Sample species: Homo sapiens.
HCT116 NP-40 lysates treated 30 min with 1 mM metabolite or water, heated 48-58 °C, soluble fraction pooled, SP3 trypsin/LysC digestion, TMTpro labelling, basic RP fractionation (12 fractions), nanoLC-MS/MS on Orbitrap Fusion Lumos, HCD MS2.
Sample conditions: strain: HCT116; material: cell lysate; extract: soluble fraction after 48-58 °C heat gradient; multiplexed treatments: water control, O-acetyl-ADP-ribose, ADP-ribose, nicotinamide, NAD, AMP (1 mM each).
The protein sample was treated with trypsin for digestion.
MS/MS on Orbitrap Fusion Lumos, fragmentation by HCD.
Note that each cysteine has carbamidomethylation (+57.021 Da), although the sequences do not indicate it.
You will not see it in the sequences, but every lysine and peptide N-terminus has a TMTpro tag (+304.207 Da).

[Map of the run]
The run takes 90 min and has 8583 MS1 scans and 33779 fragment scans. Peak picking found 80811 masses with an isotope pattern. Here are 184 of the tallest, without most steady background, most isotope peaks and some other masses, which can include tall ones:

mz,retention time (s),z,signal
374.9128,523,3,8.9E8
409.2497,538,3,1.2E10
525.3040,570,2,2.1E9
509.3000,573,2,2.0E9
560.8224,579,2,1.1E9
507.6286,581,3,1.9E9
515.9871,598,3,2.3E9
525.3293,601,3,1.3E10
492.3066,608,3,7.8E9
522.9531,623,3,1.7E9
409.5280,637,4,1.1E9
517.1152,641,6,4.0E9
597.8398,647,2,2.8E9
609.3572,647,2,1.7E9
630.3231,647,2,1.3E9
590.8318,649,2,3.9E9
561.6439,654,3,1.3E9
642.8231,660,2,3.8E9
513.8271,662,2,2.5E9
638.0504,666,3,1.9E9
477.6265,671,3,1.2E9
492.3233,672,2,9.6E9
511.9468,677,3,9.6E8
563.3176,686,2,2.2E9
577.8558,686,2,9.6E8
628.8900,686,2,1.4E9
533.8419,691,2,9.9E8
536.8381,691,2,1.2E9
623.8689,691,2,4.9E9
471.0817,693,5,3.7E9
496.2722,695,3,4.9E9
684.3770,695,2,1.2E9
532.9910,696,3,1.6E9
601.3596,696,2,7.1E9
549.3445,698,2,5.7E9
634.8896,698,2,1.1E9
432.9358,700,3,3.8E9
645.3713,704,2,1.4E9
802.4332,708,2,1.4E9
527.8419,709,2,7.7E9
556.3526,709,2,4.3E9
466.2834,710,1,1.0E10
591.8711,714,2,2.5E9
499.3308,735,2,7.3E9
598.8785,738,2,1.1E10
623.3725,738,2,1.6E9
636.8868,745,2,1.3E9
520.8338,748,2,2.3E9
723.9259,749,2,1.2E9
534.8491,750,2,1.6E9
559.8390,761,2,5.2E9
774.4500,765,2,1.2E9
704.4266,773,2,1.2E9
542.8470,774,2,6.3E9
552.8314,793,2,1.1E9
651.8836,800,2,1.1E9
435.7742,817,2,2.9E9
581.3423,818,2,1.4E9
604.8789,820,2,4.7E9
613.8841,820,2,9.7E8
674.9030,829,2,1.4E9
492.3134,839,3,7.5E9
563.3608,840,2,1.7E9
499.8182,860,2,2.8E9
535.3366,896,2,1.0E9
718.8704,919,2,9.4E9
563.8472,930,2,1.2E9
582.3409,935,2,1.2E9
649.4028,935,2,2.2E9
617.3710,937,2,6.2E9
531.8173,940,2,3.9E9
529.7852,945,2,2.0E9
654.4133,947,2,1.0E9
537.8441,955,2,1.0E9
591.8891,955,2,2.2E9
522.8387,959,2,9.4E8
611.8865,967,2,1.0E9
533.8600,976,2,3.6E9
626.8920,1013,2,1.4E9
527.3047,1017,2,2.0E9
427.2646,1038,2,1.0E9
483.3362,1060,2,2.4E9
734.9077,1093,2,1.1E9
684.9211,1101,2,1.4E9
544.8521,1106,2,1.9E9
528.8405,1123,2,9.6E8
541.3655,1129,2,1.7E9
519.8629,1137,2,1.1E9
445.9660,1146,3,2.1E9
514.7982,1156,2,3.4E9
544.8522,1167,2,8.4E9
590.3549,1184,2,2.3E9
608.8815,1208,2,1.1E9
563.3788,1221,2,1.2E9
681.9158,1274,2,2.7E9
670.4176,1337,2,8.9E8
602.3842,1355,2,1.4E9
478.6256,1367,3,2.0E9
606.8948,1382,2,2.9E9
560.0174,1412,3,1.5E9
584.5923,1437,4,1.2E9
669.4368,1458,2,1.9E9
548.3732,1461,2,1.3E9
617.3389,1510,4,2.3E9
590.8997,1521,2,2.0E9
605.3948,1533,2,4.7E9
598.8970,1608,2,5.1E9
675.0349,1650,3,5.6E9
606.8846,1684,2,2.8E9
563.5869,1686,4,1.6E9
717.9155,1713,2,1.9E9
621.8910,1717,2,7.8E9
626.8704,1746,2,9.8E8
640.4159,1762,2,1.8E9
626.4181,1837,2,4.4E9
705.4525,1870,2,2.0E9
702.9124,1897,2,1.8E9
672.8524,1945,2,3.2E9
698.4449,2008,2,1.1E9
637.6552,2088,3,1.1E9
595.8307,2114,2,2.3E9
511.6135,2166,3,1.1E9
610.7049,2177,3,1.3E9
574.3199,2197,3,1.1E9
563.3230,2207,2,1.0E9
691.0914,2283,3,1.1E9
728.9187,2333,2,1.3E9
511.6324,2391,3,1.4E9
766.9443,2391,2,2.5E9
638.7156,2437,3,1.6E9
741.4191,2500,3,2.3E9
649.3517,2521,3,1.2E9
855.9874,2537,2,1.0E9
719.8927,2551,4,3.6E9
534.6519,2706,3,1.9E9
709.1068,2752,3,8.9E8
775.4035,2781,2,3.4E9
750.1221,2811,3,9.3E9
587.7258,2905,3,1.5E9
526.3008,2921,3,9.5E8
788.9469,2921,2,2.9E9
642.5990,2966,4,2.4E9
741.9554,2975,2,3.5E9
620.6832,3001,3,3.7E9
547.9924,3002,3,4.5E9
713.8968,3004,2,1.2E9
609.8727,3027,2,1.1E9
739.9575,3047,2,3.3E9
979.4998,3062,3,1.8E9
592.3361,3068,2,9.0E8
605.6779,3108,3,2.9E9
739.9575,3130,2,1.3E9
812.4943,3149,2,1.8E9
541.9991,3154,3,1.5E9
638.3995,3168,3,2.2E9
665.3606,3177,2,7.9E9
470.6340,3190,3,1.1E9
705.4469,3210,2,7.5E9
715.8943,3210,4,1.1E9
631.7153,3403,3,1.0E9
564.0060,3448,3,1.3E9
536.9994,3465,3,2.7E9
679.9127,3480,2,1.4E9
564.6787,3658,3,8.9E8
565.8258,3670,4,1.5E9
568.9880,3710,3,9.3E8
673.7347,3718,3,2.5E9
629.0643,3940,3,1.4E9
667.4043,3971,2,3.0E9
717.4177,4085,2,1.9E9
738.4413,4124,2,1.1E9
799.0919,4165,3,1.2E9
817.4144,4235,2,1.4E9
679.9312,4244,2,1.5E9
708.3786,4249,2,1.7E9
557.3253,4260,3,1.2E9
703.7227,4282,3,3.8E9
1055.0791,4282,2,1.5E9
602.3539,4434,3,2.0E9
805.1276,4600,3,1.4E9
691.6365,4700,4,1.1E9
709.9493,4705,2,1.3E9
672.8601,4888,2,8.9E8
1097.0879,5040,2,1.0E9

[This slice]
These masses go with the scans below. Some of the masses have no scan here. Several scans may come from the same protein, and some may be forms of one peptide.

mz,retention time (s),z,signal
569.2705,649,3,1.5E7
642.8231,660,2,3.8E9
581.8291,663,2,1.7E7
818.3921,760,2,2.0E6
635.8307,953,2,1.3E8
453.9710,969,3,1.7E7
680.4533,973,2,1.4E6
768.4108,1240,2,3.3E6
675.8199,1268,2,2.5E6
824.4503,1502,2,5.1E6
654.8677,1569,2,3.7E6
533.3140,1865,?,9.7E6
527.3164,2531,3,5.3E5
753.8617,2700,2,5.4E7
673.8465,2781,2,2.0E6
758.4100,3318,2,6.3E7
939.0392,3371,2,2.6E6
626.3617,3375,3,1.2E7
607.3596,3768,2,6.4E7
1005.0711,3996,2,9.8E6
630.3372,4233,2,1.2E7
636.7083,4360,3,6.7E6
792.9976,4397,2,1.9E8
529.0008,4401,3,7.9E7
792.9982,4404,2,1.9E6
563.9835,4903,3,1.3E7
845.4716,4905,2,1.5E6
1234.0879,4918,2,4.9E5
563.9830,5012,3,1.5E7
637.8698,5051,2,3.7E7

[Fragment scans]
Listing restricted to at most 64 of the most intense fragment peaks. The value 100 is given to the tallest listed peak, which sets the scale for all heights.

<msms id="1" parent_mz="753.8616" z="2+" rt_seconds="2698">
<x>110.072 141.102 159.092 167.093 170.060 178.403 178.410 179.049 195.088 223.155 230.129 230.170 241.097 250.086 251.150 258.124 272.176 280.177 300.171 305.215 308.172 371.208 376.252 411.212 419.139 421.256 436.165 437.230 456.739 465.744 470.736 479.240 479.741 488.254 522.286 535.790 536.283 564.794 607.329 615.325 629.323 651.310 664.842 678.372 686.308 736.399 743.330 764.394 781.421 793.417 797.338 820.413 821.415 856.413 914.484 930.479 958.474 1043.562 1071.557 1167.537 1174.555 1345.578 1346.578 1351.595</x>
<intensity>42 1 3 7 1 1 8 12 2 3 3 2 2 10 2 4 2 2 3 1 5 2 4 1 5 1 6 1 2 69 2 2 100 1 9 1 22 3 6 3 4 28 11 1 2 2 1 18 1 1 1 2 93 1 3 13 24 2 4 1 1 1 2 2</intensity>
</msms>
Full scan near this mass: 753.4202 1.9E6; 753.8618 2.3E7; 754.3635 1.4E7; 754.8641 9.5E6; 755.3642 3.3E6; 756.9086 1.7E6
Interpretation: ACDLGHIWAC
Reliability: 99%
Protein: Cytochrome c oxidase assembly factor 7 (COA7, Q96BR5)
Marked peaks:
m/z 110.07: imm(H)
m/z 159.09: imm(W)
m/z 167.09: internal GH-CO
m/z 179.05: y1
m/z 195.09: internal GH
m/z 223.16: internal HI-CO
m/z 230.13: internal WA-CO
m/z 250.09: y2
m/z 251.15: internal HI
m/z 258.12: internal WA
m/z 272.18: internal IW-CO
m/z 300.17: internal IW
m/z 305.22: cleaved tag
m/z 308.17: internal LGH
m/z 371.21: internal IWA
m/z 376.25: b1
m/z 421.26: internal LGHI
m/z 436.17: y3
m/z 437.23: internal HIW
m/z 470.74: b6-H2O++
m/z 479.74: b6++
m/z 536.28: b2
m/z 629.32: b8++
m/z 651.31: b3
m/z 664.84: b9++
m/z 686.31: y5
m/z 736.40: a4
m/z 743.33: y6
m/z 764.39: b4
m/z 793.42: a5
m/z 821.42: b5
m/z 856.41: y7
m/z 930.48: a6
m/z 958.47: b6
m/z 1043.56: a7
m/z 1071.56: b7

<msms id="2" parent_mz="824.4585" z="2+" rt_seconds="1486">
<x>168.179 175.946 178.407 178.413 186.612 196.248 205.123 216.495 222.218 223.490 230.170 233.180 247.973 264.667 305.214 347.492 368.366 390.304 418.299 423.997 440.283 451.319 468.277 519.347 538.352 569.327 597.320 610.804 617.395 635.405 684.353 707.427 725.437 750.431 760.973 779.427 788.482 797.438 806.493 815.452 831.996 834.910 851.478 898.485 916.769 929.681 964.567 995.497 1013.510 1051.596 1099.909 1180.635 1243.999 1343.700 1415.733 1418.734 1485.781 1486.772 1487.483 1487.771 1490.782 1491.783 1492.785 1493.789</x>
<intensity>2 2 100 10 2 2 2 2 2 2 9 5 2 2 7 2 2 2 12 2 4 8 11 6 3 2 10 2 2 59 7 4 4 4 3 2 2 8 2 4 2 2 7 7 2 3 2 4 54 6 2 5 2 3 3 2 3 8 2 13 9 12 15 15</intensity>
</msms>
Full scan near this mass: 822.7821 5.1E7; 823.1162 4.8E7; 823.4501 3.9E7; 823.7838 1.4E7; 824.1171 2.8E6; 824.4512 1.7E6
Interpretation: YESLTDPSK
Reliability: 99%
Protein: Heat shock protein HSP 90-beta (HSP90AB1, P08238) (or a close relative)
Marked peaks:
m/z 305.21: cleaved tag
m/z 440.28: a1
m/z 451.32: y1
m/z 468.28: b1
m/z 538.35: y2
m/z 569.33: a2
m/z 597.32: b2
m/z 617.40: y3-H2O
m/z 635.41: y3
m/z 684.35: b3
m/z 750.43: y4
m/z 779.43: b4-H2O
m/z 797.44: b4
m/z 815.45: precursor-H2O++
m/z 851.48: y5
m/z 898.49: b5
m/z 964.57: y6
m/z 995.50: b6-H2O
m/z 1013.51: b6
m/z 1051.60: y7
m/z 1180.64: y8

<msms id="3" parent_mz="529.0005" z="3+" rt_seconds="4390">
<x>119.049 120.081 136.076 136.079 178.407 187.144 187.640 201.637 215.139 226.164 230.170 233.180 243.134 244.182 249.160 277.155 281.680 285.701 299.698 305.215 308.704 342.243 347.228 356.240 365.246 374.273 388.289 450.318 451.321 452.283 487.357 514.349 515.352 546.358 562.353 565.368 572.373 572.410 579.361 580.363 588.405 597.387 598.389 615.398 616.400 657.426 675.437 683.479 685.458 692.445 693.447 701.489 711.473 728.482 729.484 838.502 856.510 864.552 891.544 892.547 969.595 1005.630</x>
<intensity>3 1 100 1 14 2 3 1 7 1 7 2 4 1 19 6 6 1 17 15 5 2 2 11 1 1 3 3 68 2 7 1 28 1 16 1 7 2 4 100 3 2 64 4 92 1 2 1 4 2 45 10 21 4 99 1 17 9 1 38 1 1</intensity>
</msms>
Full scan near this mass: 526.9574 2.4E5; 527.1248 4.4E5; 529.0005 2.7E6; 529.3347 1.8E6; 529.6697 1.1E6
Interpretation: PITLYLEK
Reliability: 99%
Protein: Heat shock protein HSP 90-beta (HSP90AB1, P08238) (or a close relative)
Marked peaks:
m/z 136.08: imm(Y)
m/z 187.14: internal IT-CO
m/z 215.14: internal IT
m/z 226.16: y1++
m/z 243.13: internal LE
m/z 249.16: internal LY-CO
m/z 277.16: internal LY
m/z 281.68: y2-H2O++
m/z 305.22: cleaved tag
m/z 347.23: y3++
m/z 374.27: a1
m/z 451.32: y1
m/z 487.36: a2
m/z 515.35: b2
m/z 562.35: y2-H2O
m/z 580.36: y2
m/z 588.41: a3
m/z 598.39: b3-H2O
m/z 616.40: b3
m/z 675.44: y3-H2O
m/z 693.45: y3
m/z 701.49: a4
m/z 711.47: b4-H2O
m/z 729.48: b4
m/z 838.50: y4-H2O
m/z 856.51: y4
m/z 864.55: a5
m/z 892.55: b5
m/z 969.60: y5
m/z 1005.63: b6

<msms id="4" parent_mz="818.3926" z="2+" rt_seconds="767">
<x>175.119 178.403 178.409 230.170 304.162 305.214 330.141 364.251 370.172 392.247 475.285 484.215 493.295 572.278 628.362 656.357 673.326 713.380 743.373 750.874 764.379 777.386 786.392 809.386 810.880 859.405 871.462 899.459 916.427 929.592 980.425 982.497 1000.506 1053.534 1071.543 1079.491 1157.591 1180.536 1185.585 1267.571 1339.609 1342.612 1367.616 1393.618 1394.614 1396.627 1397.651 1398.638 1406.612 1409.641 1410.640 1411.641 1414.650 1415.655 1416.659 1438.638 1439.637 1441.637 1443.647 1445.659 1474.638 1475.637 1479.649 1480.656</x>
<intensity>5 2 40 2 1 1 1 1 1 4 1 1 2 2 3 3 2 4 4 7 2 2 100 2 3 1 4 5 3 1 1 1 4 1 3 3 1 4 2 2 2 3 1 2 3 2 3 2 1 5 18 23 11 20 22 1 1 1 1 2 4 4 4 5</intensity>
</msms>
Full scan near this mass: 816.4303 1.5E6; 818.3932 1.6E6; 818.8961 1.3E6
Interpretation: STYGWTANM[+15.9949]ER
Reliability: 90%
Protein: Heat shock protein HSP 90-beta (HSP90AB1, P08238) (or a close relative)
Marked peaks:
m/z 175.12: y1
m/z 304.16: y2
m/z 305.21: cleaved tag
m/z 364.25: a1
m/z 392.25: b1
m/z 475.29: b2-H2O
m/z 493.30: b2
m/z 572.28: y5-CH4SO
m/z 628.36: a3
m/z 656.36: b3
m/z 673.33: y6-CH4SO
m/z 713.38: b4
m/z 786.39: precursor-CH4SO++
m/z 809.39: precursor-H2O++
m/z 859.41: y7-CH4SO
m/z 871.46: a5
m/z 899.46: b5
m/z 916.43: y8-CH4SO
m/z 980.43: y8
m/z 982.50: b6-H2O
m/z 1000.51: b6
m/z 1053.53: b7-H2O
m/z 1071.54: b7
m/z 1079.49: y9-CH4SO
m/z 1157.59: a8
m/z 1180.54: y10-CH4SO
m/z 1185.59: b8
m/z 1443.65: b10-H2O

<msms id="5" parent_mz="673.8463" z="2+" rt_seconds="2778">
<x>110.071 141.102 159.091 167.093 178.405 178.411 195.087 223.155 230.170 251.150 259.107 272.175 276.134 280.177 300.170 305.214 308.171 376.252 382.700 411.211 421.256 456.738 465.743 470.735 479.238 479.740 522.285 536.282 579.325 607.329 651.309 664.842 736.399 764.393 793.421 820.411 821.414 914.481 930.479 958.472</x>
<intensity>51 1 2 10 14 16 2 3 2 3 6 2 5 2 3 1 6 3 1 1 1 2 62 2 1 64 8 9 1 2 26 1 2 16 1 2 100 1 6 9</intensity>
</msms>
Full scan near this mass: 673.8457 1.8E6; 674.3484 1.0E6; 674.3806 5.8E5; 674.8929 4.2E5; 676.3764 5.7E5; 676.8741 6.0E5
Relative to scan 1, the neutral mass is about 160.03 Da lighter. Shared peaks include scan 1's b1, b2, b3, b4, b5, b6 and b6++. Moved by the same mass: scan 1's y3 to 276.13 (y2 here).
Interpretation: ACDLGHIWA
Reliability: 99%
Protein: Cytochrome c oxidase assembly factor 7 (COA7, Q96BR5)
Marked peaks:
m/z 110.07: imm(H)
m/z 159.09: imm(W)
m/z 167.09: internal GH-CO
m/z 195.09: internal GH
m/z 223.16: internal HI-CO
m/z 251.15: internal HI
m/z 272.18: internal IW-CO
m/z 276.13: y2
m/z 300.17: internal IW
m/z 305.21: cleaved tag
m/z 308.17: internal LGH
m/z 376.25: b1
m/z 421.26: internal LGHI
m/z 470.74: b6-H2O++
m/z 479.74: b6++
m/z 536.28: b2
m/z 651.31: b3
m/z 664.84: precursor-H2O++
m/z 736.40: a4
m/z 764.39: b4
m/z 793.42: a5
m/z 821.41: b5
m/z 930.48: a6
m/z 958.47: b6

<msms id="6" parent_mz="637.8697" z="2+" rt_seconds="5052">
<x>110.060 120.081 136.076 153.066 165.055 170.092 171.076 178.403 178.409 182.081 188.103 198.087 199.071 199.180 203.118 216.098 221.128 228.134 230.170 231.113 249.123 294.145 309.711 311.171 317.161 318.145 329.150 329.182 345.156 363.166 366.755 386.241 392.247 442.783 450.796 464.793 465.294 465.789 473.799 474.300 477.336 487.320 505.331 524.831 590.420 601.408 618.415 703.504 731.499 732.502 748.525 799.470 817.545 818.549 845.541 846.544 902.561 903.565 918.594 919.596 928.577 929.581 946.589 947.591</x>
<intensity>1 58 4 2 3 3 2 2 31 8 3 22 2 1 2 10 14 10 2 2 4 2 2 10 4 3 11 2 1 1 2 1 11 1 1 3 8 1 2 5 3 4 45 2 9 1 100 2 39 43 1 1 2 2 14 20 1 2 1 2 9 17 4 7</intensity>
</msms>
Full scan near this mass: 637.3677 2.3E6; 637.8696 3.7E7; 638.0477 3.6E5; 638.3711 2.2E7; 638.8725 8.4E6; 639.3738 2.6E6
Interpretation: SLIINTFY
Reliability: 99%
Protein: Heat shock protein HSP 90-beta (HSP90AB1, P08238) (or a close relative)
Marked peaks:
m/z 120.08: imm(F)
m/z 136.08: imm(Y)
m/z 182.08: y1
m/z 188.10: internal NT-CO
m/z 198.09: internal NT-H2O
m/z 216.10: internal NT
m/z 221.13: internal TF-CO
m/z 228.13: internal IN
m/z 231.11: internal TF-H2O
m/z 249.12: internal TF
m/z 311.17: internal INT-H2O
m/z 329.15: y2
m/z 329.18: internal INT
m/z 345.16: internal NTF-H2O
m/z 363.17: internal NTF
m/z 392.25: b1
m/z 477.34: a2
m/z 487.32: b2-H2O
m/z 505.33: b2
m/z 590.42: a3
m/z 618.42: b3
m/z 703.50: a4
m/z 731.50: b4
m/z 817.55: a5
m/z 845.54: b5
m/z 918.59: a6
m/z 928.58: b6-H2O
m/z 946.59: b6

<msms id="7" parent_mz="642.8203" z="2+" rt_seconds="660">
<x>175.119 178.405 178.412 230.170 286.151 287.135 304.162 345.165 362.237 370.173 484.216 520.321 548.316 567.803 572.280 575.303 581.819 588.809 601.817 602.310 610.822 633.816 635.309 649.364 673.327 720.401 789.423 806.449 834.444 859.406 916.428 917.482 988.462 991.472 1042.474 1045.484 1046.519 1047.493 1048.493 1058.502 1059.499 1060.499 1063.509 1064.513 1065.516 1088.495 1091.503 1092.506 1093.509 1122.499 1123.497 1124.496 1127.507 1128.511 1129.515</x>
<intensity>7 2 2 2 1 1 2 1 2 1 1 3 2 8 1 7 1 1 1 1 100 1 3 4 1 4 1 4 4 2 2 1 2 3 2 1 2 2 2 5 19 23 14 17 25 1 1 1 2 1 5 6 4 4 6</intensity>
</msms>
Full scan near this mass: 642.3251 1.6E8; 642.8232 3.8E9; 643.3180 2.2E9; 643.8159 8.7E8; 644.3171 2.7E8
Compared with scan 4, this peptide measures about 351.14 Da lighter. Shared peaks include that scan's y1 and y2. Moved by the same mass: that scan's b4 to 362.24 (b1 here), b5 to 548.32 (b2 here), b6 to 649.36 (b3 here), b7 to 720.40 (b4 here), b8 to 834.44 (b5 here).
Interpretation: GWTANM[+15.9949]ER
Reliability: 90%
Protein: Heat shock protein HSP 90-beta (HSP90AB1, P08238) (or a close relative)
Marked peaks:
m/z 175.12: y1
m/z 286.15: y2-H2O
m/z 287.14: y2-NH3
m/z 304.16: y2
m/z 362.24: b1
m/z 520.32: a2
m/z 548.32: b2
m/z 572.28: y5-CH4SO
m/z 610.82: precursor-CH4SO++
m/z 633.82: precursor-H2O++
m/z 649.36: b3
m/z 673.33: y6-CH4SO
m/z 720.40: b4
m/z 806.45: a5
m/z 834.44: b5
m/z 859.41: y7-CH4SO
m/z 917.48: b6-CH4SO
m/z 1046.52: b7-CH4SO
m/z 1092.51: b7-H2O
m/z 1093.51: b7-H2O isotope

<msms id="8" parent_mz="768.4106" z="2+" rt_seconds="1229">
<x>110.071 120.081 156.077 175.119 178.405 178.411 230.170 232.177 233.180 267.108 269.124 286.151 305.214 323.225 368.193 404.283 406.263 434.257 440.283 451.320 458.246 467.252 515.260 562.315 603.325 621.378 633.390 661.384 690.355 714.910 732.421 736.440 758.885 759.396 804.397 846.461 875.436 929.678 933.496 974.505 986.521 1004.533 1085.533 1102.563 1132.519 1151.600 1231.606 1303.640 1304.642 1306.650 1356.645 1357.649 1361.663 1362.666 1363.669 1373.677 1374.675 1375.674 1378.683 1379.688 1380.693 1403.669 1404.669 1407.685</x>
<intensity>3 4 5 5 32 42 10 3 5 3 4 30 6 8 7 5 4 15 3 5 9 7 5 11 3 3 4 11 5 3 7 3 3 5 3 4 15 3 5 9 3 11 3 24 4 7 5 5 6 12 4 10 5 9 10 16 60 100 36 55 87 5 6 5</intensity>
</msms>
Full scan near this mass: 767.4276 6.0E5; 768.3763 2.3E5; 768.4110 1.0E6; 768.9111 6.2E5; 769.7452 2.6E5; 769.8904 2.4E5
Interpretation: EQVANSAFVE[-18.0106]R
Reliability: 90%
Protein: Heat shock protein HSP 90-beta (HSP90AB1, P08238) (or a close relative)
Marked peaks:
m/z 120.08: imm(F)
m/z 175.12: y1
m/z 269.12: y2-NH3
m/z 286.15: y2
m/z 305.21: cleaved tag
m/z 368.19: y3-NH3
m/z 406.26: a1
m/z 434.26: b1
m/z 515.26: y4-NH3
m/z 562.32: b2
m/z 603.33: y5
m/z 633.39: a3
m/z 661.38: b3
m/z 690.36: y6
m/z 732.42: b4
m/z 804.40: y7
m/z 846.46: b5
m/z 875.44: y8
m/z 933.50: b6
m/z 974.51: y9
m/z 986.52: b7-H2O
m/z 1004.53: b7
m/z 1085.53: y10-NH3
m/z 1102.56: y10
m/z 1151.60: b8

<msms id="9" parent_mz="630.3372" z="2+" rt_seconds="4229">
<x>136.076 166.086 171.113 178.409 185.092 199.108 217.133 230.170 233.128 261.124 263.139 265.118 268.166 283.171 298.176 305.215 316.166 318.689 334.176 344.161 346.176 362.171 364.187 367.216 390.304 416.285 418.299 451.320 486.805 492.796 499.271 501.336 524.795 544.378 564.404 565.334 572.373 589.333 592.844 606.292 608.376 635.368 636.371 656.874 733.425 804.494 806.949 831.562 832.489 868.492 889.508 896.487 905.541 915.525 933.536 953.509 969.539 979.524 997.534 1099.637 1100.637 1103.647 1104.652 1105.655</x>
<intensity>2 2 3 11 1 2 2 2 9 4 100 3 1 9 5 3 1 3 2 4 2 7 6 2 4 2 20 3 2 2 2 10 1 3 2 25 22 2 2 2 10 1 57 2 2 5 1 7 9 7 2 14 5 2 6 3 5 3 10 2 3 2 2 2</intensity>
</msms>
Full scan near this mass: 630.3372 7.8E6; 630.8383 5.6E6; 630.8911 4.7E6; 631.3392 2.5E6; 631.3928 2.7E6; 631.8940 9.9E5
Interpretation: LM[+15.9949]APYTPF
Reliability: 99%
Protein: Isoleucine--tRNA ligase, cytoplasmic (IARS1, P41252)
Marked peaks:
m/z 136.08: imm(Y)
m/z 166.09: y1
m/z 171.11: internal TP-CO
m/z 199.11: internal TP
m/z 233.13: internal PY-CO
m/z 261.12: internal PY
m/z 263.14: y2
m/z 265.12: internal YT
m/z 305.22: cleaved tag
m/z 344.16: internal PYT-H2O
m/z 346.18: y3-H2O
m/z 362.17: internal PYT
m/z 364.19: y3
m/z 390.30: a1
m/z 418.30: b1
m/z 501.34: b2-CH4SO
m/z 565.33: b2
m/z 572.37: b3-CH4SO
m/z 606.29: y5-H2O
m/z 608.38: a3
m/z 636.37: b3
m/z 733.43: b4
m/z 832.49: b5-CH4SO
m/z 868.49: a5
m/z 896.49: b5
m/z 933.54: b6-CH4SO
m/z 969.54: a6
m/z 979.52: b6-H2O
m/z 997.53: b6

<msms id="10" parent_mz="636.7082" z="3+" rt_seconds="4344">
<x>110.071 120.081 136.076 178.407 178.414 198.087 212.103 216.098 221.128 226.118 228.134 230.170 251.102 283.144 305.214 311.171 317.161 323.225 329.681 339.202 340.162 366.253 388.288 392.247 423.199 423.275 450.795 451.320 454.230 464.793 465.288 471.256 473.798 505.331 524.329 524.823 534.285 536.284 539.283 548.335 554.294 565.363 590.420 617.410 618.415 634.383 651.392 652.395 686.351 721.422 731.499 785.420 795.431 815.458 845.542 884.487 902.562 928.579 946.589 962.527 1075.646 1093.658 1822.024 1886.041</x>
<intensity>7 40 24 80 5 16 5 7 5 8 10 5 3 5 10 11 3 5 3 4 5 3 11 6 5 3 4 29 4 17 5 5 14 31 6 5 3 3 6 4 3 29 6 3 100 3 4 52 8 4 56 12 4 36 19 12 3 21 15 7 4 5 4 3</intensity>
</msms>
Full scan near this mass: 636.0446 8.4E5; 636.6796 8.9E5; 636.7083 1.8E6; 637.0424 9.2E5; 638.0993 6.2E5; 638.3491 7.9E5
Compared with scan 6, this peptide measures about 633.38 Da heavier. Recurring here: that scan's b1, b2, b3, b4, b5 and b6. Moved by the same mass: that scan's y1 to 815.46 (y4 here), y2 to 962.53 (y5 here).
Interpretation: SLIINTFYSNK
Reliability: 99%
Protein: Heat shock protein HSP 90-beta (HSP90AB1, P08238) (or a close relative)
Marked peaks:
m/z 120.08: imm(F)
m/z 136.08: imm(Y)
m/z 198.09: internal NT-H2O
m/z 216.10: internal NT
m/z 228.13: internal IN
m/z 251.10: internal YS
m/z 305.21: cleaved tag
m/z 392.25: b1
m/z 451.32: y1
m/z 505.33: b2
m/z 548.34: y2-NH3
m/z 565.36: y2
m/z 590.42: a3
m/z 618.42: b3
m/z 634.38: y3-H2O
m/z 652.40: y3
m/z 731.50: b4
m/z 815.46: y4
m/z 845.54: b5
m/z 928.58: b6-H2O
m/z 946.59: b6
m/z 962.53: y5
m/z 1075.65: b7-H2O
m/z 1093.66: b7

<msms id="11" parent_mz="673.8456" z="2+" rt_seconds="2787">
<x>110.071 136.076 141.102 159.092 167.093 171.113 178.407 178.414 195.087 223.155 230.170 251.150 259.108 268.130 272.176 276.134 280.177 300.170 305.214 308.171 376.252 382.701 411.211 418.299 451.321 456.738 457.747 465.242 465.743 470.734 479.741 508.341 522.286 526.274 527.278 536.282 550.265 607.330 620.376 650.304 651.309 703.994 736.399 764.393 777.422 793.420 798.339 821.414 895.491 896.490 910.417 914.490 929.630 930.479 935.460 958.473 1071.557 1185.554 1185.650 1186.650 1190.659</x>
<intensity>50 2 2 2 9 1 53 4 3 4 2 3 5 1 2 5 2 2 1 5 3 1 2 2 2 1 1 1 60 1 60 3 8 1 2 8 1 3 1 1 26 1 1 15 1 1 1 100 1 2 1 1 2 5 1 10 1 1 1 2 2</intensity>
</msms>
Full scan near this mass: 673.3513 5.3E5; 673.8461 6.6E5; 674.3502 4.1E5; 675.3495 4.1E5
The same precursor as scan 5 and at about the same time. Recurring here: that scan's b1, b2, b3, b4, b5, b6, b6++ and y2.
Interpretation: ACDLGHIWA
Reliability: 99%
Protein: Cytochrome c oxidase assembly factor 7 (COA7, Q96BR5)
Marked peaks:
m/z 110.07: imm(H)
m/z 159.09: imm(W)
m/z 167.09: internal GH-CO
m/z 171.11: internal LG
m/z 195.09: internal GH
m/z 223.16: internal HI-CO
m/z 251.15: internal HI
m/z 272.18: internal IW-CO
m/z 276.13: y2
m/z 300.17: internal IW
m/z 305.21: cleaved tag
m/z 308.17: internal LGH
m/z 376.25: b1
m/z 470.73: b6-H2O++
m/z 479.74: b6++
m/z 526.27: y4
m/z 527.28: b7-H2O++
m/z 536.28: b2
m/z 651.31: b3
m/z 736.40: a4
m/z 764.39: b4
m/z 793.42: a5
m/z 821.41: b5
m/z 930.48: a6
m/z 958.47: b6
m/z 1071.56: b7

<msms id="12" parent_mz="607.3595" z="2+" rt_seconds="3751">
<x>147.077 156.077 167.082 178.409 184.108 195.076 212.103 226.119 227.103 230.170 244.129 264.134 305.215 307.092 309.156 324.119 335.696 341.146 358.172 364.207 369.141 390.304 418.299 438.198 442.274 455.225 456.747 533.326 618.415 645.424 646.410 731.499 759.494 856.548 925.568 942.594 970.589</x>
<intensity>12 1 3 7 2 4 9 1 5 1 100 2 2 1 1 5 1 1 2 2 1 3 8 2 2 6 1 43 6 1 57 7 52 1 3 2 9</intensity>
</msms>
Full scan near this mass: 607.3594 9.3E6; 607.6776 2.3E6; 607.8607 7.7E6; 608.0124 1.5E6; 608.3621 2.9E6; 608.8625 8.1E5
Interpretation: IDIIPNPQ
Reliability: 99%
Protein: Heat shock protein HSP 90-beta (HSP90AB1, P08238) (or a close relative)
Marked peaks:
m/z 147.08: y1
m/z 184.11: internal PN-CO
m/z 212.10: internal PN
m/z 226.12: y2-H2O
m/z 227.10: y2-NH3
m/z 244.13: y2
m/z 305.22: cleaved tag
m/z 309.16: internal PNP
m/z 341.15: y3-NH3
m/z 358.17: y3
m/z 390.30: a1
m/z 418.30: b1
m/z 438.20: y4-NH3
m/z 455.23: y4
m/z 533.33: b2
m/z 618.42: a3
m/z 646.41: b3
m/z 731.50: a4
m/z 759.49: b4
m/z 856.55: b5
m/z 942.59: a6
m/z 970.59: b6

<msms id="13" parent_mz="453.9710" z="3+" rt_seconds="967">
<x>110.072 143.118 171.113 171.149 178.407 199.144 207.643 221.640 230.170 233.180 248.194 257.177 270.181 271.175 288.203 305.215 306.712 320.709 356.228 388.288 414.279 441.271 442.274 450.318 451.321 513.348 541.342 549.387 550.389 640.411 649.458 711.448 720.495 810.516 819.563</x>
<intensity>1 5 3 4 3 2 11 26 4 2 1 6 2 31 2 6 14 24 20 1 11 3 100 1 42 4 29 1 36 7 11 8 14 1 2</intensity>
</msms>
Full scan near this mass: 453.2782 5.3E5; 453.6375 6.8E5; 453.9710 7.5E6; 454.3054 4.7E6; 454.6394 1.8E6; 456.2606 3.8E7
Interpretation: HVVAVVK
Reliability: 99%
Protein: DDB1- and CUL4-associated factor 13 (DCAF13, Q9NV06)
Marked peaks:
m/z 110.07: imm(H)
m/z 143.12: internal VA-CO
m/z 171.11: internal VA
m/z 171.15: internal VV-CO
m/z 199.14: internal VV
m/z 221.64: b1++
m/z 270.18: internal VVA
m/z 271.18: b2++
m/z 305.22: cleaved tag
m/z 320.71: b3++
m/z 356.23: b4++
m/z 414.28: a1
m/z 442.27: b1
m/z 451.32: y1
m/z 513.35: a2
m/z 541.34: b2
m/z 550.39: y2
m/z 640.41: b3
m/z 649.46: y3
m/z 711.45: b4
m/z 720.50: y4
m/z 810.52: b5
m/z 819.56: y5

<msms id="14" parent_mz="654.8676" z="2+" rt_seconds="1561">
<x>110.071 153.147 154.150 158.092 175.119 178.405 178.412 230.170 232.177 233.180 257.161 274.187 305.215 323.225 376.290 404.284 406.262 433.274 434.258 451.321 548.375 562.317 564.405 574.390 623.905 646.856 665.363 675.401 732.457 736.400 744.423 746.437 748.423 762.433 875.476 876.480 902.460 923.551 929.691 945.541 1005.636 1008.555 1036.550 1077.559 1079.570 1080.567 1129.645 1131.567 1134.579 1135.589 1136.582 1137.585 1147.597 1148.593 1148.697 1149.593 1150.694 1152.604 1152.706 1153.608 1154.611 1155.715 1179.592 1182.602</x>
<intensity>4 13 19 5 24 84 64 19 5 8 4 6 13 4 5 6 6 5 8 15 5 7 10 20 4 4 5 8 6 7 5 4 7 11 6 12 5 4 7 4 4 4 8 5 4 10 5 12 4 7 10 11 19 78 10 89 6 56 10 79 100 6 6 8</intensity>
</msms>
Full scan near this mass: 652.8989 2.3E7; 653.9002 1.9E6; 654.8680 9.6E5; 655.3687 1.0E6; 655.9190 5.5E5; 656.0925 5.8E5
Interpretation: EQLSICVR
Reliability: 80%
Lower-ranked matches: anything else (confidence 20%)
Protein: Zinc finger MYM-type protein 1 (ZMYM1, Q5SVZ6), if the peptide is right
Marked peaks:
m/z 158.09: y1-NH3
m/z 175.12: y1
m/z 257.16: y2-NH3
m/z 274.19: y2
m/z 305.22: cleaved tag
m/z 406.26: a1
m/z 434.26: b1
m/z 562.32: b2
m/z 675.40: b3
m/z 744.42: b4-H2O
m/z 762.43: b4
m/z 875.48: y7

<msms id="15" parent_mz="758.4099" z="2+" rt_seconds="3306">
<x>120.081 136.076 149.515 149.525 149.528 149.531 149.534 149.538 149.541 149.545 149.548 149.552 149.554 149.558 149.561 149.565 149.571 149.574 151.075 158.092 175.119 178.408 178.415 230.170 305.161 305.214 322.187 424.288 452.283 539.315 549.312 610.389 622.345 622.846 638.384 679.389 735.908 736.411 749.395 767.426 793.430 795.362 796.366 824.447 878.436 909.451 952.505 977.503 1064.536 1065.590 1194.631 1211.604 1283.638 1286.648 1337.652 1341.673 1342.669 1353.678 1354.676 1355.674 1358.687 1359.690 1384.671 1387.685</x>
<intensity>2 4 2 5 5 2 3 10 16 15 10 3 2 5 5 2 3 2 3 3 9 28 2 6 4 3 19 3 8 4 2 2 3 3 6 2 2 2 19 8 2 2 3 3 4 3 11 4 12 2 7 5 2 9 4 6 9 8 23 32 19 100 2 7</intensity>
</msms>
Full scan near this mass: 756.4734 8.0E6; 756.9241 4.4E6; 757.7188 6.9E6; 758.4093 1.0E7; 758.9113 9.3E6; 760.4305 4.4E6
Interpretation: FSVEGQLEFR
Reliability: 99%
Protein: Heat shock protein HSP 90-beta (HSP90AB1, P08238) (or a close relative)
Marked peaks:
m/z 120.08: imm(F)
m/z 158.09: y1-NH3
m/z 175.12: y1
m/z 305.16: y2-NH3
m/z 305.21: cleaved tag
m/z 322.19: y2
m/z 424.29: a1
m/z 452.28: b1
m/z 539.32: b2
m/z 610.39: a3
m/z 638.38: b3
m/z 749.40: y6
m/z 767.43: b4
m/z 824.45: b5
m/z 878.44: y7
m/z 952.51: b6
m/z 977.50: y8
m/z 1064.54: y9
m/z 1065.59: b7
m/z 1194.63: b8

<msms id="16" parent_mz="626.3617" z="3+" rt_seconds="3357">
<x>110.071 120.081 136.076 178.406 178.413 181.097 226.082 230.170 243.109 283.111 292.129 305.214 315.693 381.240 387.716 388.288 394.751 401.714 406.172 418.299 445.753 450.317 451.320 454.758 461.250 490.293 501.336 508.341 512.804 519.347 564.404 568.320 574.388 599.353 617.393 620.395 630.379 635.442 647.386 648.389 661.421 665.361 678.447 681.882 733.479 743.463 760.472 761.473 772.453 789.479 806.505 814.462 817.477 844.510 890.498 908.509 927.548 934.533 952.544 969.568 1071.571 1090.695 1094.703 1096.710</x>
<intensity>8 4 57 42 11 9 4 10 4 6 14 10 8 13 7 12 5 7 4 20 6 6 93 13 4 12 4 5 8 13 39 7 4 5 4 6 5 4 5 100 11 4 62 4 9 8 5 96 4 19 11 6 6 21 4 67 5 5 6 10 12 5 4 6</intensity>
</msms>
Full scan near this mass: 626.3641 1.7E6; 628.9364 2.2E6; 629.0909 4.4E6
Interpretation: LTELM[+15.9949]YQNLK
Reliability: 99%
Protein: Isoleucine--tRNA ligase, cytoplasmic (IARS1, P41252)
Marked peaks:
m/z 136.08: imm(Y)
m/z 243.11: internal QN
m/z 292.13: internal YQ
m/z 305.21: cleaved tag
m/z 406.17: internal YQN
m/z 418.30: b1
m/z 451.32: y1
m/z 501.34: b2-H2O
m/z 519.35: b2
m/z 564.40: y2
m/z 620.40: a3
m/z 630.38: b3-H2O
m/z 648.39: b3
m/z 661.42: y3-NH3
m/z 678.45: y3
m/z 733.48: a4
m/z 743.46: b4-H2O
m/z 761.47: b4
m/z 789.48: y4-NH3
m/z 806.51: y4
m/z 844.51: b5-CH4SO
m/z 890.50: b5-H2O
m/z 908.51: b5
m/z 952.54: y5-NH3
m/z 969.57: y5
m/z 1071.57: b6

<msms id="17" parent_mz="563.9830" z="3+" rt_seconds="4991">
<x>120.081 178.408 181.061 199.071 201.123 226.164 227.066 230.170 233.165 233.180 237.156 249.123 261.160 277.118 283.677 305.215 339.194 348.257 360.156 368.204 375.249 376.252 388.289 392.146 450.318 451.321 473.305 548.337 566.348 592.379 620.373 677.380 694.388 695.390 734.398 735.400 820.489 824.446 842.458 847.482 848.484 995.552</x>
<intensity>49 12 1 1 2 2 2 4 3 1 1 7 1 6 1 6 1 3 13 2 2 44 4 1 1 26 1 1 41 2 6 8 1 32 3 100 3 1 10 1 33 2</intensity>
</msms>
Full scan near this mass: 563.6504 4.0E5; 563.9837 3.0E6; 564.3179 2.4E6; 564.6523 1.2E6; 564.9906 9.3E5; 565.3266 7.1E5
Interpretation: APFDLFEN[+0.9840]K
Reliability: 99%
Protein: Heat shock protein HSP 90-beta (HSP90AB1, P08238) (or a close relative)
Marked peaks:
m/z 120.08: imm(F)
m/z 226.16: y1++
m/z 233.17: internal LF-CO
m/z 249.12: internal FE-CO
m/z 261.16: internal LF
m/z 277.12: internal FE
m/z 283.68: y2++
m/z 305.22: cleaved tag
m/z 339.19: y3-H2O++
m/z 348.26: a1
m/z 360.16: internal PFD
m/z 376.25: b1
m/z 392.15: internal FEN[+0.9840]
m/z 451.32: y1
m/z 473.31: b2
m/z 548.34: y2-H2O
m/z 566.35: y2
m/z 592.38: a3
m/z 620.37: b3
m/z 677.38: y3-H2O
m/z 695.39: y3
m/z 735.40: b4
m/z 820.49: a5
m/z 824.45: y4-H2O
m/z 842.46: y4
m/z 848.48: b5
m/z 995.55: b6

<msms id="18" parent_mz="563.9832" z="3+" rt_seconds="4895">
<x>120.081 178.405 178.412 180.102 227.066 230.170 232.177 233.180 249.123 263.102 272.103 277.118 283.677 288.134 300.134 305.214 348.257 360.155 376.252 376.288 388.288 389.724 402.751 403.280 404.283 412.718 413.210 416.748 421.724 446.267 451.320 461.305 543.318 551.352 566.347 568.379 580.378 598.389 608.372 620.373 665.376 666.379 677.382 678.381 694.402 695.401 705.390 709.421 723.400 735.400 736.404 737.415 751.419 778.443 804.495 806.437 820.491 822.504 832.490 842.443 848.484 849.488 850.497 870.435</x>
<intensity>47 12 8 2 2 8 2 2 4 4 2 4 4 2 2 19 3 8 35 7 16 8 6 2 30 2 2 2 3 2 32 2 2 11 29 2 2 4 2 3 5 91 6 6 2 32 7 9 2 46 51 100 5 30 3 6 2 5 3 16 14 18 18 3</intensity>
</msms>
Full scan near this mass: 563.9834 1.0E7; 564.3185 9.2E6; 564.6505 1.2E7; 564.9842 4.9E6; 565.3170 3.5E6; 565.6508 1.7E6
The same precursor as scan 17, but 2 min earlier. Recurring here: that scan's b1, b3, b4, b5, y1, y2 and y2++.
Interpretation: APFDLFEN[+0.9840]K
Reliability: 99%
Protein: Heat shock protein HSP 90-beta (HSP90AB1, P08238) (or a close relative)
Marked peaks:
m/z 120.08: imm(F)
m/z 283.68: y2++
m/z 305.21: cleaved tag
m/z 348.26: a1
m/z 360.16: internal PFD
m/z 376.25: b1
m/z 451.32: y1
m/z 566.35: y2
m/z 620.37: b3
m/z 677.38: y3-H2O
m/z 735.40: b4
m/z 820.49: a5
m/z 848.48: b5

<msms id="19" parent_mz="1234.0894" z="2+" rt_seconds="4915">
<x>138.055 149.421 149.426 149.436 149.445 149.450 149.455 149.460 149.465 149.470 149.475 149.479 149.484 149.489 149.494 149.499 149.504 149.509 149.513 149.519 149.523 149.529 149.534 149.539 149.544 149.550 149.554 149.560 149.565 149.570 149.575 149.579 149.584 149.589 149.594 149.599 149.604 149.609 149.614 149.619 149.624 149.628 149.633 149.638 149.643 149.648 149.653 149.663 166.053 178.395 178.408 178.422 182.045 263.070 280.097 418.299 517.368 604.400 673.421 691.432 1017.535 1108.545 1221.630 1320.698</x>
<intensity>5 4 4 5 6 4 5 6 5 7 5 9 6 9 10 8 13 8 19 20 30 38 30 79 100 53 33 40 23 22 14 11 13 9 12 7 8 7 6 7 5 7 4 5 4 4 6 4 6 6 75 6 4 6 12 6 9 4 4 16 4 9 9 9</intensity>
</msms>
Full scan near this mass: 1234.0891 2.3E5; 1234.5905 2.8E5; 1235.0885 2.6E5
Interpretation: LVSSPCCIVTSTYGWTANM[+15.9949]
Reliability: 85%
Lower-ranked matches: anything else (confidence 15%)
Protein: Heat shock protein HSP 90-beta (HSP90AB1, P08238) (or a close relative)
Marked peaks:
m/z 166.05: y1
m/z 263.07: y2-NH3
m/z 280.10: y2
m/z 418.30: b1
m/z 517.37: b2
m/z 604.40: b3
m/z 673.42: b4-H2O
m/z 691.43: b4
m/z 1108.55: b7
m/z 1221.63: b8
m/z 1320.70: b9

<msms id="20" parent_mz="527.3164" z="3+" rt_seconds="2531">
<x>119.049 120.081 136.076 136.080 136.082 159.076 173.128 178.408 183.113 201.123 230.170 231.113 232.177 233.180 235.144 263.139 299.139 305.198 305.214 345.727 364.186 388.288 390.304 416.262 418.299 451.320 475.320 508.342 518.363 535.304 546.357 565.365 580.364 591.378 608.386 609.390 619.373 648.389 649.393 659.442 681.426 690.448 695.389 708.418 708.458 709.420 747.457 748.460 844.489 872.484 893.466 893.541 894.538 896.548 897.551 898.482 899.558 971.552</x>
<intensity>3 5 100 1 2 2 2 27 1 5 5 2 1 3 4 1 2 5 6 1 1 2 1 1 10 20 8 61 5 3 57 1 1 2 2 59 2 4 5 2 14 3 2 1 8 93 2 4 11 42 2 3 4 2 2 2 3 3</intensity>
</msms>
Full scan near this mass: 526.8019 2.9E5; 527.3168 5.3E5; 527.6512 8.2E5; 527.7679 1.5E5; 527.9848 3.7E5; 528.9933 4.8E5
Interpretation: LGAYYVTGK
Reliability: 99%
Protein: Cytochrome c oxidase assembly factor 7 (COA7, Q96BR5)
Marked peaks:
m/z 136.08: imm(Y)
m/z 159.08: internal TG
m/z 173.13: internal VT-CO
m/z 183.11: internal VT-H2O
m/z 201.12: internal VT
m/z 235.14: internal YV-CO
m/z 263.14: internal YV
m/z 305.20: y3++
m/z 305.21: cleaved tag
m/z 345.73: y4-H2O++
m/z 364.19: internal YVT
m/z 390.30: a1
m/z 418.30: b1
m/z 451.32: y1
m/z 475.32: b2
m/z 508.34: y2
m/z 518.36: a3
m/z 546.36: b3
m/z 591.38: y3-H2O
m/z 609.39: y3
m/z 681.43: a4
m/z 690.45: y4-H2O
m/z 708.46: y4
m/z 709.42: b4
m/z 844.49: a5
m/z 872.48: b5
m/z 971.55: b6

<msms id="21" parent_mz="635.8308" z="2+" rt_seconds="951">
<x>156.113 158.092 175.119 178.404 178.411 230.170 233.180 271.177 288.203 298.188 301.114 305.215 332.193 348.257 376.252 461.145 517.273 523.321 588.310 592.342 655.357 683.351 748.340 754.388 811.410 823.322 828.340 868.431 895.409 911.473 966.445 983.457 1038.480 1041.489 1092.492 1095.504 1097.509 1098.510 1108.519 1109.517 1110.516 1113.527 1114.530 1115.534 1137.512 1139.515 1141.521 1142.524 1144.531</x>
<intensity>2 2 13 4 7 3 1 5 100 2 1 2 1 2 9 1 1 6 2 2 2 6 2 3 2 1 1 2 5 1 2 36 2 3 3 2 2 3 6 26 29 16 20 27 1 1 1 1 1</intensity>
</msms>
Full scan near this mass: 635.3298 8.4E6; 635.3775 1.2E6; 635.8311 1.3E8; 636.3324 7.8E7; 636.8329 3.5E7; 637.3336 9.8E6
Interpretation: AFCAGGDIR
Reliability: 99%
Protein: 3-hydroxyisobutyryl-CoA hydrolase, mitochondrial (HIBCH, Q6NVY1)
Marked peaks:
m/z 158.09: y1-NH3
m/z 175.12: y1
m/z 271.18: y2-NH3
m/z 288.20: y2
m/z 301.11: internal AGGD
m/z 305.22: cleaved tag
m/z 348.26: a1
m/z 376.25: b1
m/z 517.27: y5
m/z 523.32: b2
m/z 588.31: y6
m/z 655.36: a3
m/z 683.35: b3
m/z 748.34: y7
m/z 754.39: b4
m/z 811.41: b5
m/z 868.43: b6
m/z 895.41: y8
m/z 983.46: b7

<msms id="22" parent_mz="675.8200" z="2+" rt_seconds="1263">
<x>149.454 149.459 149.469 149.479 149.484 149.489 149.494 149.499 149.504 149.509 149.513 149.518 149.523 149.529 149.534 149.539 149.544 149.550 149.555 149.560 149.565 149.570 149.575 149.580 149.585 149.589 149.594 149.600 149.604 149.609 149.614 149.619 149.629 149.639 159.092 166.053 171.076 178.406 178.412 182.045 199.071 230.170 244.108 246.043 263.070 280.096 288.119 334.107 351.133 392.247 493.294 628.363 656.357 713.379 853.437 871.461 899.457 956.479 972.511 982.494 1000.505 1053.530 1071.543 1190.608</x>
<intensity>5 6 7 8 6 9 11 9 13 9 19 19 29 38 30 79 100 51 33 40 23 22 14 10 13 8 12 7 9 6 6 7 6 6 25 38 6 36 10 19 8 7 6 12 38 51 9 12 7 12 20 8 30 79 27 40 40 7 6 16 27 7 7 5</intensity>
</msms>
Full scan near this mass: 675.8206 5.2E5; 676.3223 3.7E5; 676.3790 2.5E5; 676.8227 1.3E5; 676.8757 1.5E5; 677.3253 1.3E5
Against scan 4, the neutral mass is about 285.15 Da lighter. The peaks in common include that scan's b1, b2, b3, b4, b5, b6 and b7.
Interpretation: STYGWTANM[+15.9949]
Reliability: 99%
Protein: Heat shock protein HSP 90-beta (HSP90AB1, P08238) (or a close relative)
Marked peaks:
m/z 159.09: imm(W)
m/z 166.05: y1
m/z 263.07: y2-NH3
m/z 280.10: y2
m/z 334.11: y3-NH3
m/z 351.13: y3
m/z 392.25: b1
m/z 493.29: b2
m/z 628.36: a3
m/z 656.36: b3
m/z 713.38: b4
m/z 871.46: a5
m/z 899.46: b5
m/z 972.51: a6
m/z 982.49: b6-H2O
m/z 1000.51: b6
m/z 1053.53: b7-H2O
m/z 1071.54: b7

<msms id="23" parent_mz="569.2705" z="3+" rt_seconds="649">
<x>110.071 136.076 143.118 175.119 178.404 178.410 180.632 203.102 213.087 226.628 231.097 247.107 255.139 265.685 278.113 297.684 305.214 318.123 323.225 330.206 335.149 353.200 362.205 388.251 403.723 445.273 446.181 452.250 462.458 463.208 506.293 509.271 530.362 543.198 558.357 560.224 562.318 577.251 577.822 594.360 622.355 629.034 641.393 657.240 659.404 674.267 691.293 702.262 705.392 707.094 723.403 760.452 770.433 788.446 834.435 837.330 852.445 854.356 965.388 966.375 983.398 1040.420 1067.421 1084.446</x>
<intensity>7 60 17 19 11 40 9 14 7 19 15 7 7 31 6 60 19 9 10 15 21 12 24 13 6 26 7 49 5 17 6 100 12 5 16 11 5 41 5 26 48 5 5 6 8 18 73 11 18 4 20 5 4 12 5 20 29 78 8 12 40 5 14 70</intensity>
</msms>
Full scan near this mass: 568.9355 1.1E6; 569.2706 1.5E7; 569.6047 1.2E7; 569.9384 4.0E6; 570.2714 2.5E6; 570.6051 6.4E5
Interpretation: M[+15.9949]GITEYNNQCR
Reliability: 99%
Protein: Isoleucine--tRNA ligase, cytoplasmic (IARS1, P41252)
Marked peaks:
m/z 136.08: imm(Y)
m/z 175.12: y1
m/z 203.10: internal TE-CO
m/z 213.09: internal TE-H2O
m/z 231.10: internal TE
m/z 278.11: internal YN
m/z 305.21: cleaved tag
m/z 318.12: y2-NH3
m/z 335.15: y2
m/z 445.27: b2-CH4SO
m/z 446.18: y3-NH3
m/z 452.25: b1
m/z 463.21: y3
m/z 509.27: b2
m/z 558.36: b3-CH4SO
m/z 560.22: y4-NH3
m/z 577.25: y4
m/z 594.36: a3
m/z 622.36: b3
m/z 659.40: b4-CH4SO
m/z 674.27: y5-NH3
m/z 691.29: y5
m/z 705.39: b4-H2O
m/z 723.40: b4
m/z 788.45: b5-CH4SO
m/z 834.44: b5-H2O
m/z 837.33: y6-NH3
m/z 852.45: b5
m/z 854.36: y6
m/z 965.39: y7-H2O
m/z 966.38: y7-NH3
m/z 983.40: y7
m/z 1067.42: y8-NH3
m/z 1084.45: y8

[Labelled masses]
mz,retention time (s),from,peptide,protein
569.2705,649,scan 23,M[+15.9949]GITEYNNQCR,IARS1
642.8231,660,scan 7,GWTANM[+15.9949]ER,HSP90AB1 (or a close relative)
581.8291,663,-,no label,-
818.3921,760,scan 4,STYGWTANM[+15.9949]ER,HSP90AB1 (or a close relative)
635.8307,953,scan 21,AFCAGGDIR,HIBCH
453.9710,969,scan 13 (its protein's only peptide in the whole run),HVVAVVK,DCAF13 (rests on one peptide)
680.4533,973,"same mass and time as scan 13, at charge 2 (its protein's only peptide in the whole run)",HVVAVVK,DCAF13 (rests on one peptide)
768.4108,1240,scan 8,EQVANSAFVE[-18.0106]R,HSP90AB1 (or a close relative)
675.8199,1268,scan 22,STYGWTANM[+15.9949],HSP90AB1 (or a close relative)
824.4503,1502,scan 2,YESLTDPSK,HSP90AB1 (or a close relative)
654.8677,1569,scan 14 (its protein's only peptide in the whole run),EQLSICVR (uncertain),"ZMYM1, if the peptide is right (rests on one peptide)"
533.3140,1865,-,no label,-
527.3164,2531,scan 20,LGAYYVTGK,COA7
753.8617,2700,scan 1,ACDLGHIWAC,COA7
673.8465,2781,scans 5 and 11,ACDLGHIWA,COA7
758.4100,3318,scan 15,FSVEGQLEFR,HSP90AB1 (or a close relative)
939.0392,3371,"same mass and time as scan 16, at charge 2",LTELM[+15.9949]YQNLK,IARS1
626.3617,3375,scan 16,LTELM[+15.9949]YQNLK,IARS1
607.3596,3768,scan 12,IDIIPNPQ,HSP90AB1 (or a close relative)
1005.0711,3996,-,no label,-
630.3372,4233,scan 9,LM[+15.9949]APYTPF,IARS1
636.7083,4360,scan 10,SLIINTFYSNK,HSP90AB1 (or a close relative)
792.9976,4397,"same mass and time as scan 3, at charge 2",PITLYLEK,HSP90AB1 (or a close relative)
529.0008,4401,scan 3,PITLYLEK,HSP90AB1 (or a close relative)
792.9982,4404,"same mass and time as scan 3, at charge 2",PITLYLEK,HSP90AB1 (or a close relative)
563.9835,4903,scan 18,APFDLFEN[+0.9840]K,HSP90AB1 (or a close relative)
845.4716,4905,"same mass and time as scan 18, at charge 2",APFDLFEN[+0.9840]K,HSP90AB1 (or a close relative)
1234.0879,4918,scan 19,LVSSPCCIVTSTYGWTANM[+15.9949],HSP90AB1 (or a close relative)
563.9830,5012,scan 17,APFDLFEN[+0.9840]K,HSP90AB1 (or a close relative)
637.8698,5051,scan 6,SLIINTFY,HSP90AB1 (or a close relative)

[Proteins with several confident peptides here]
- Scans 1, 5, 11 and 20: 3 peptides of Cytochrome c oxidase assembly factor 7 (COA7, Q96BR5). These scans cover residues 74-82 and 178-187 of its 231 residues.
- Scans 2, 3, 4, 6, 7, 8, 10, 12, 15, 17, 18, 19 and 22: 12 peptides of Heat shock protein HSP 90-beta (HSP90AB1, P08238). These scans cover residues 26-36, 56-64, 73-80, 212-219, 321-330, 339-347, 492-502 and 584-604 of its 724 residues. Each could also come from a close relative.
- Scans 9, 16 and 23: 3 peptides of Isoleucine--tRNA ligase, cytoplasmic (IARS1, P41252). These scans cover residues 111-121 and 768-785 of its 1262 residues.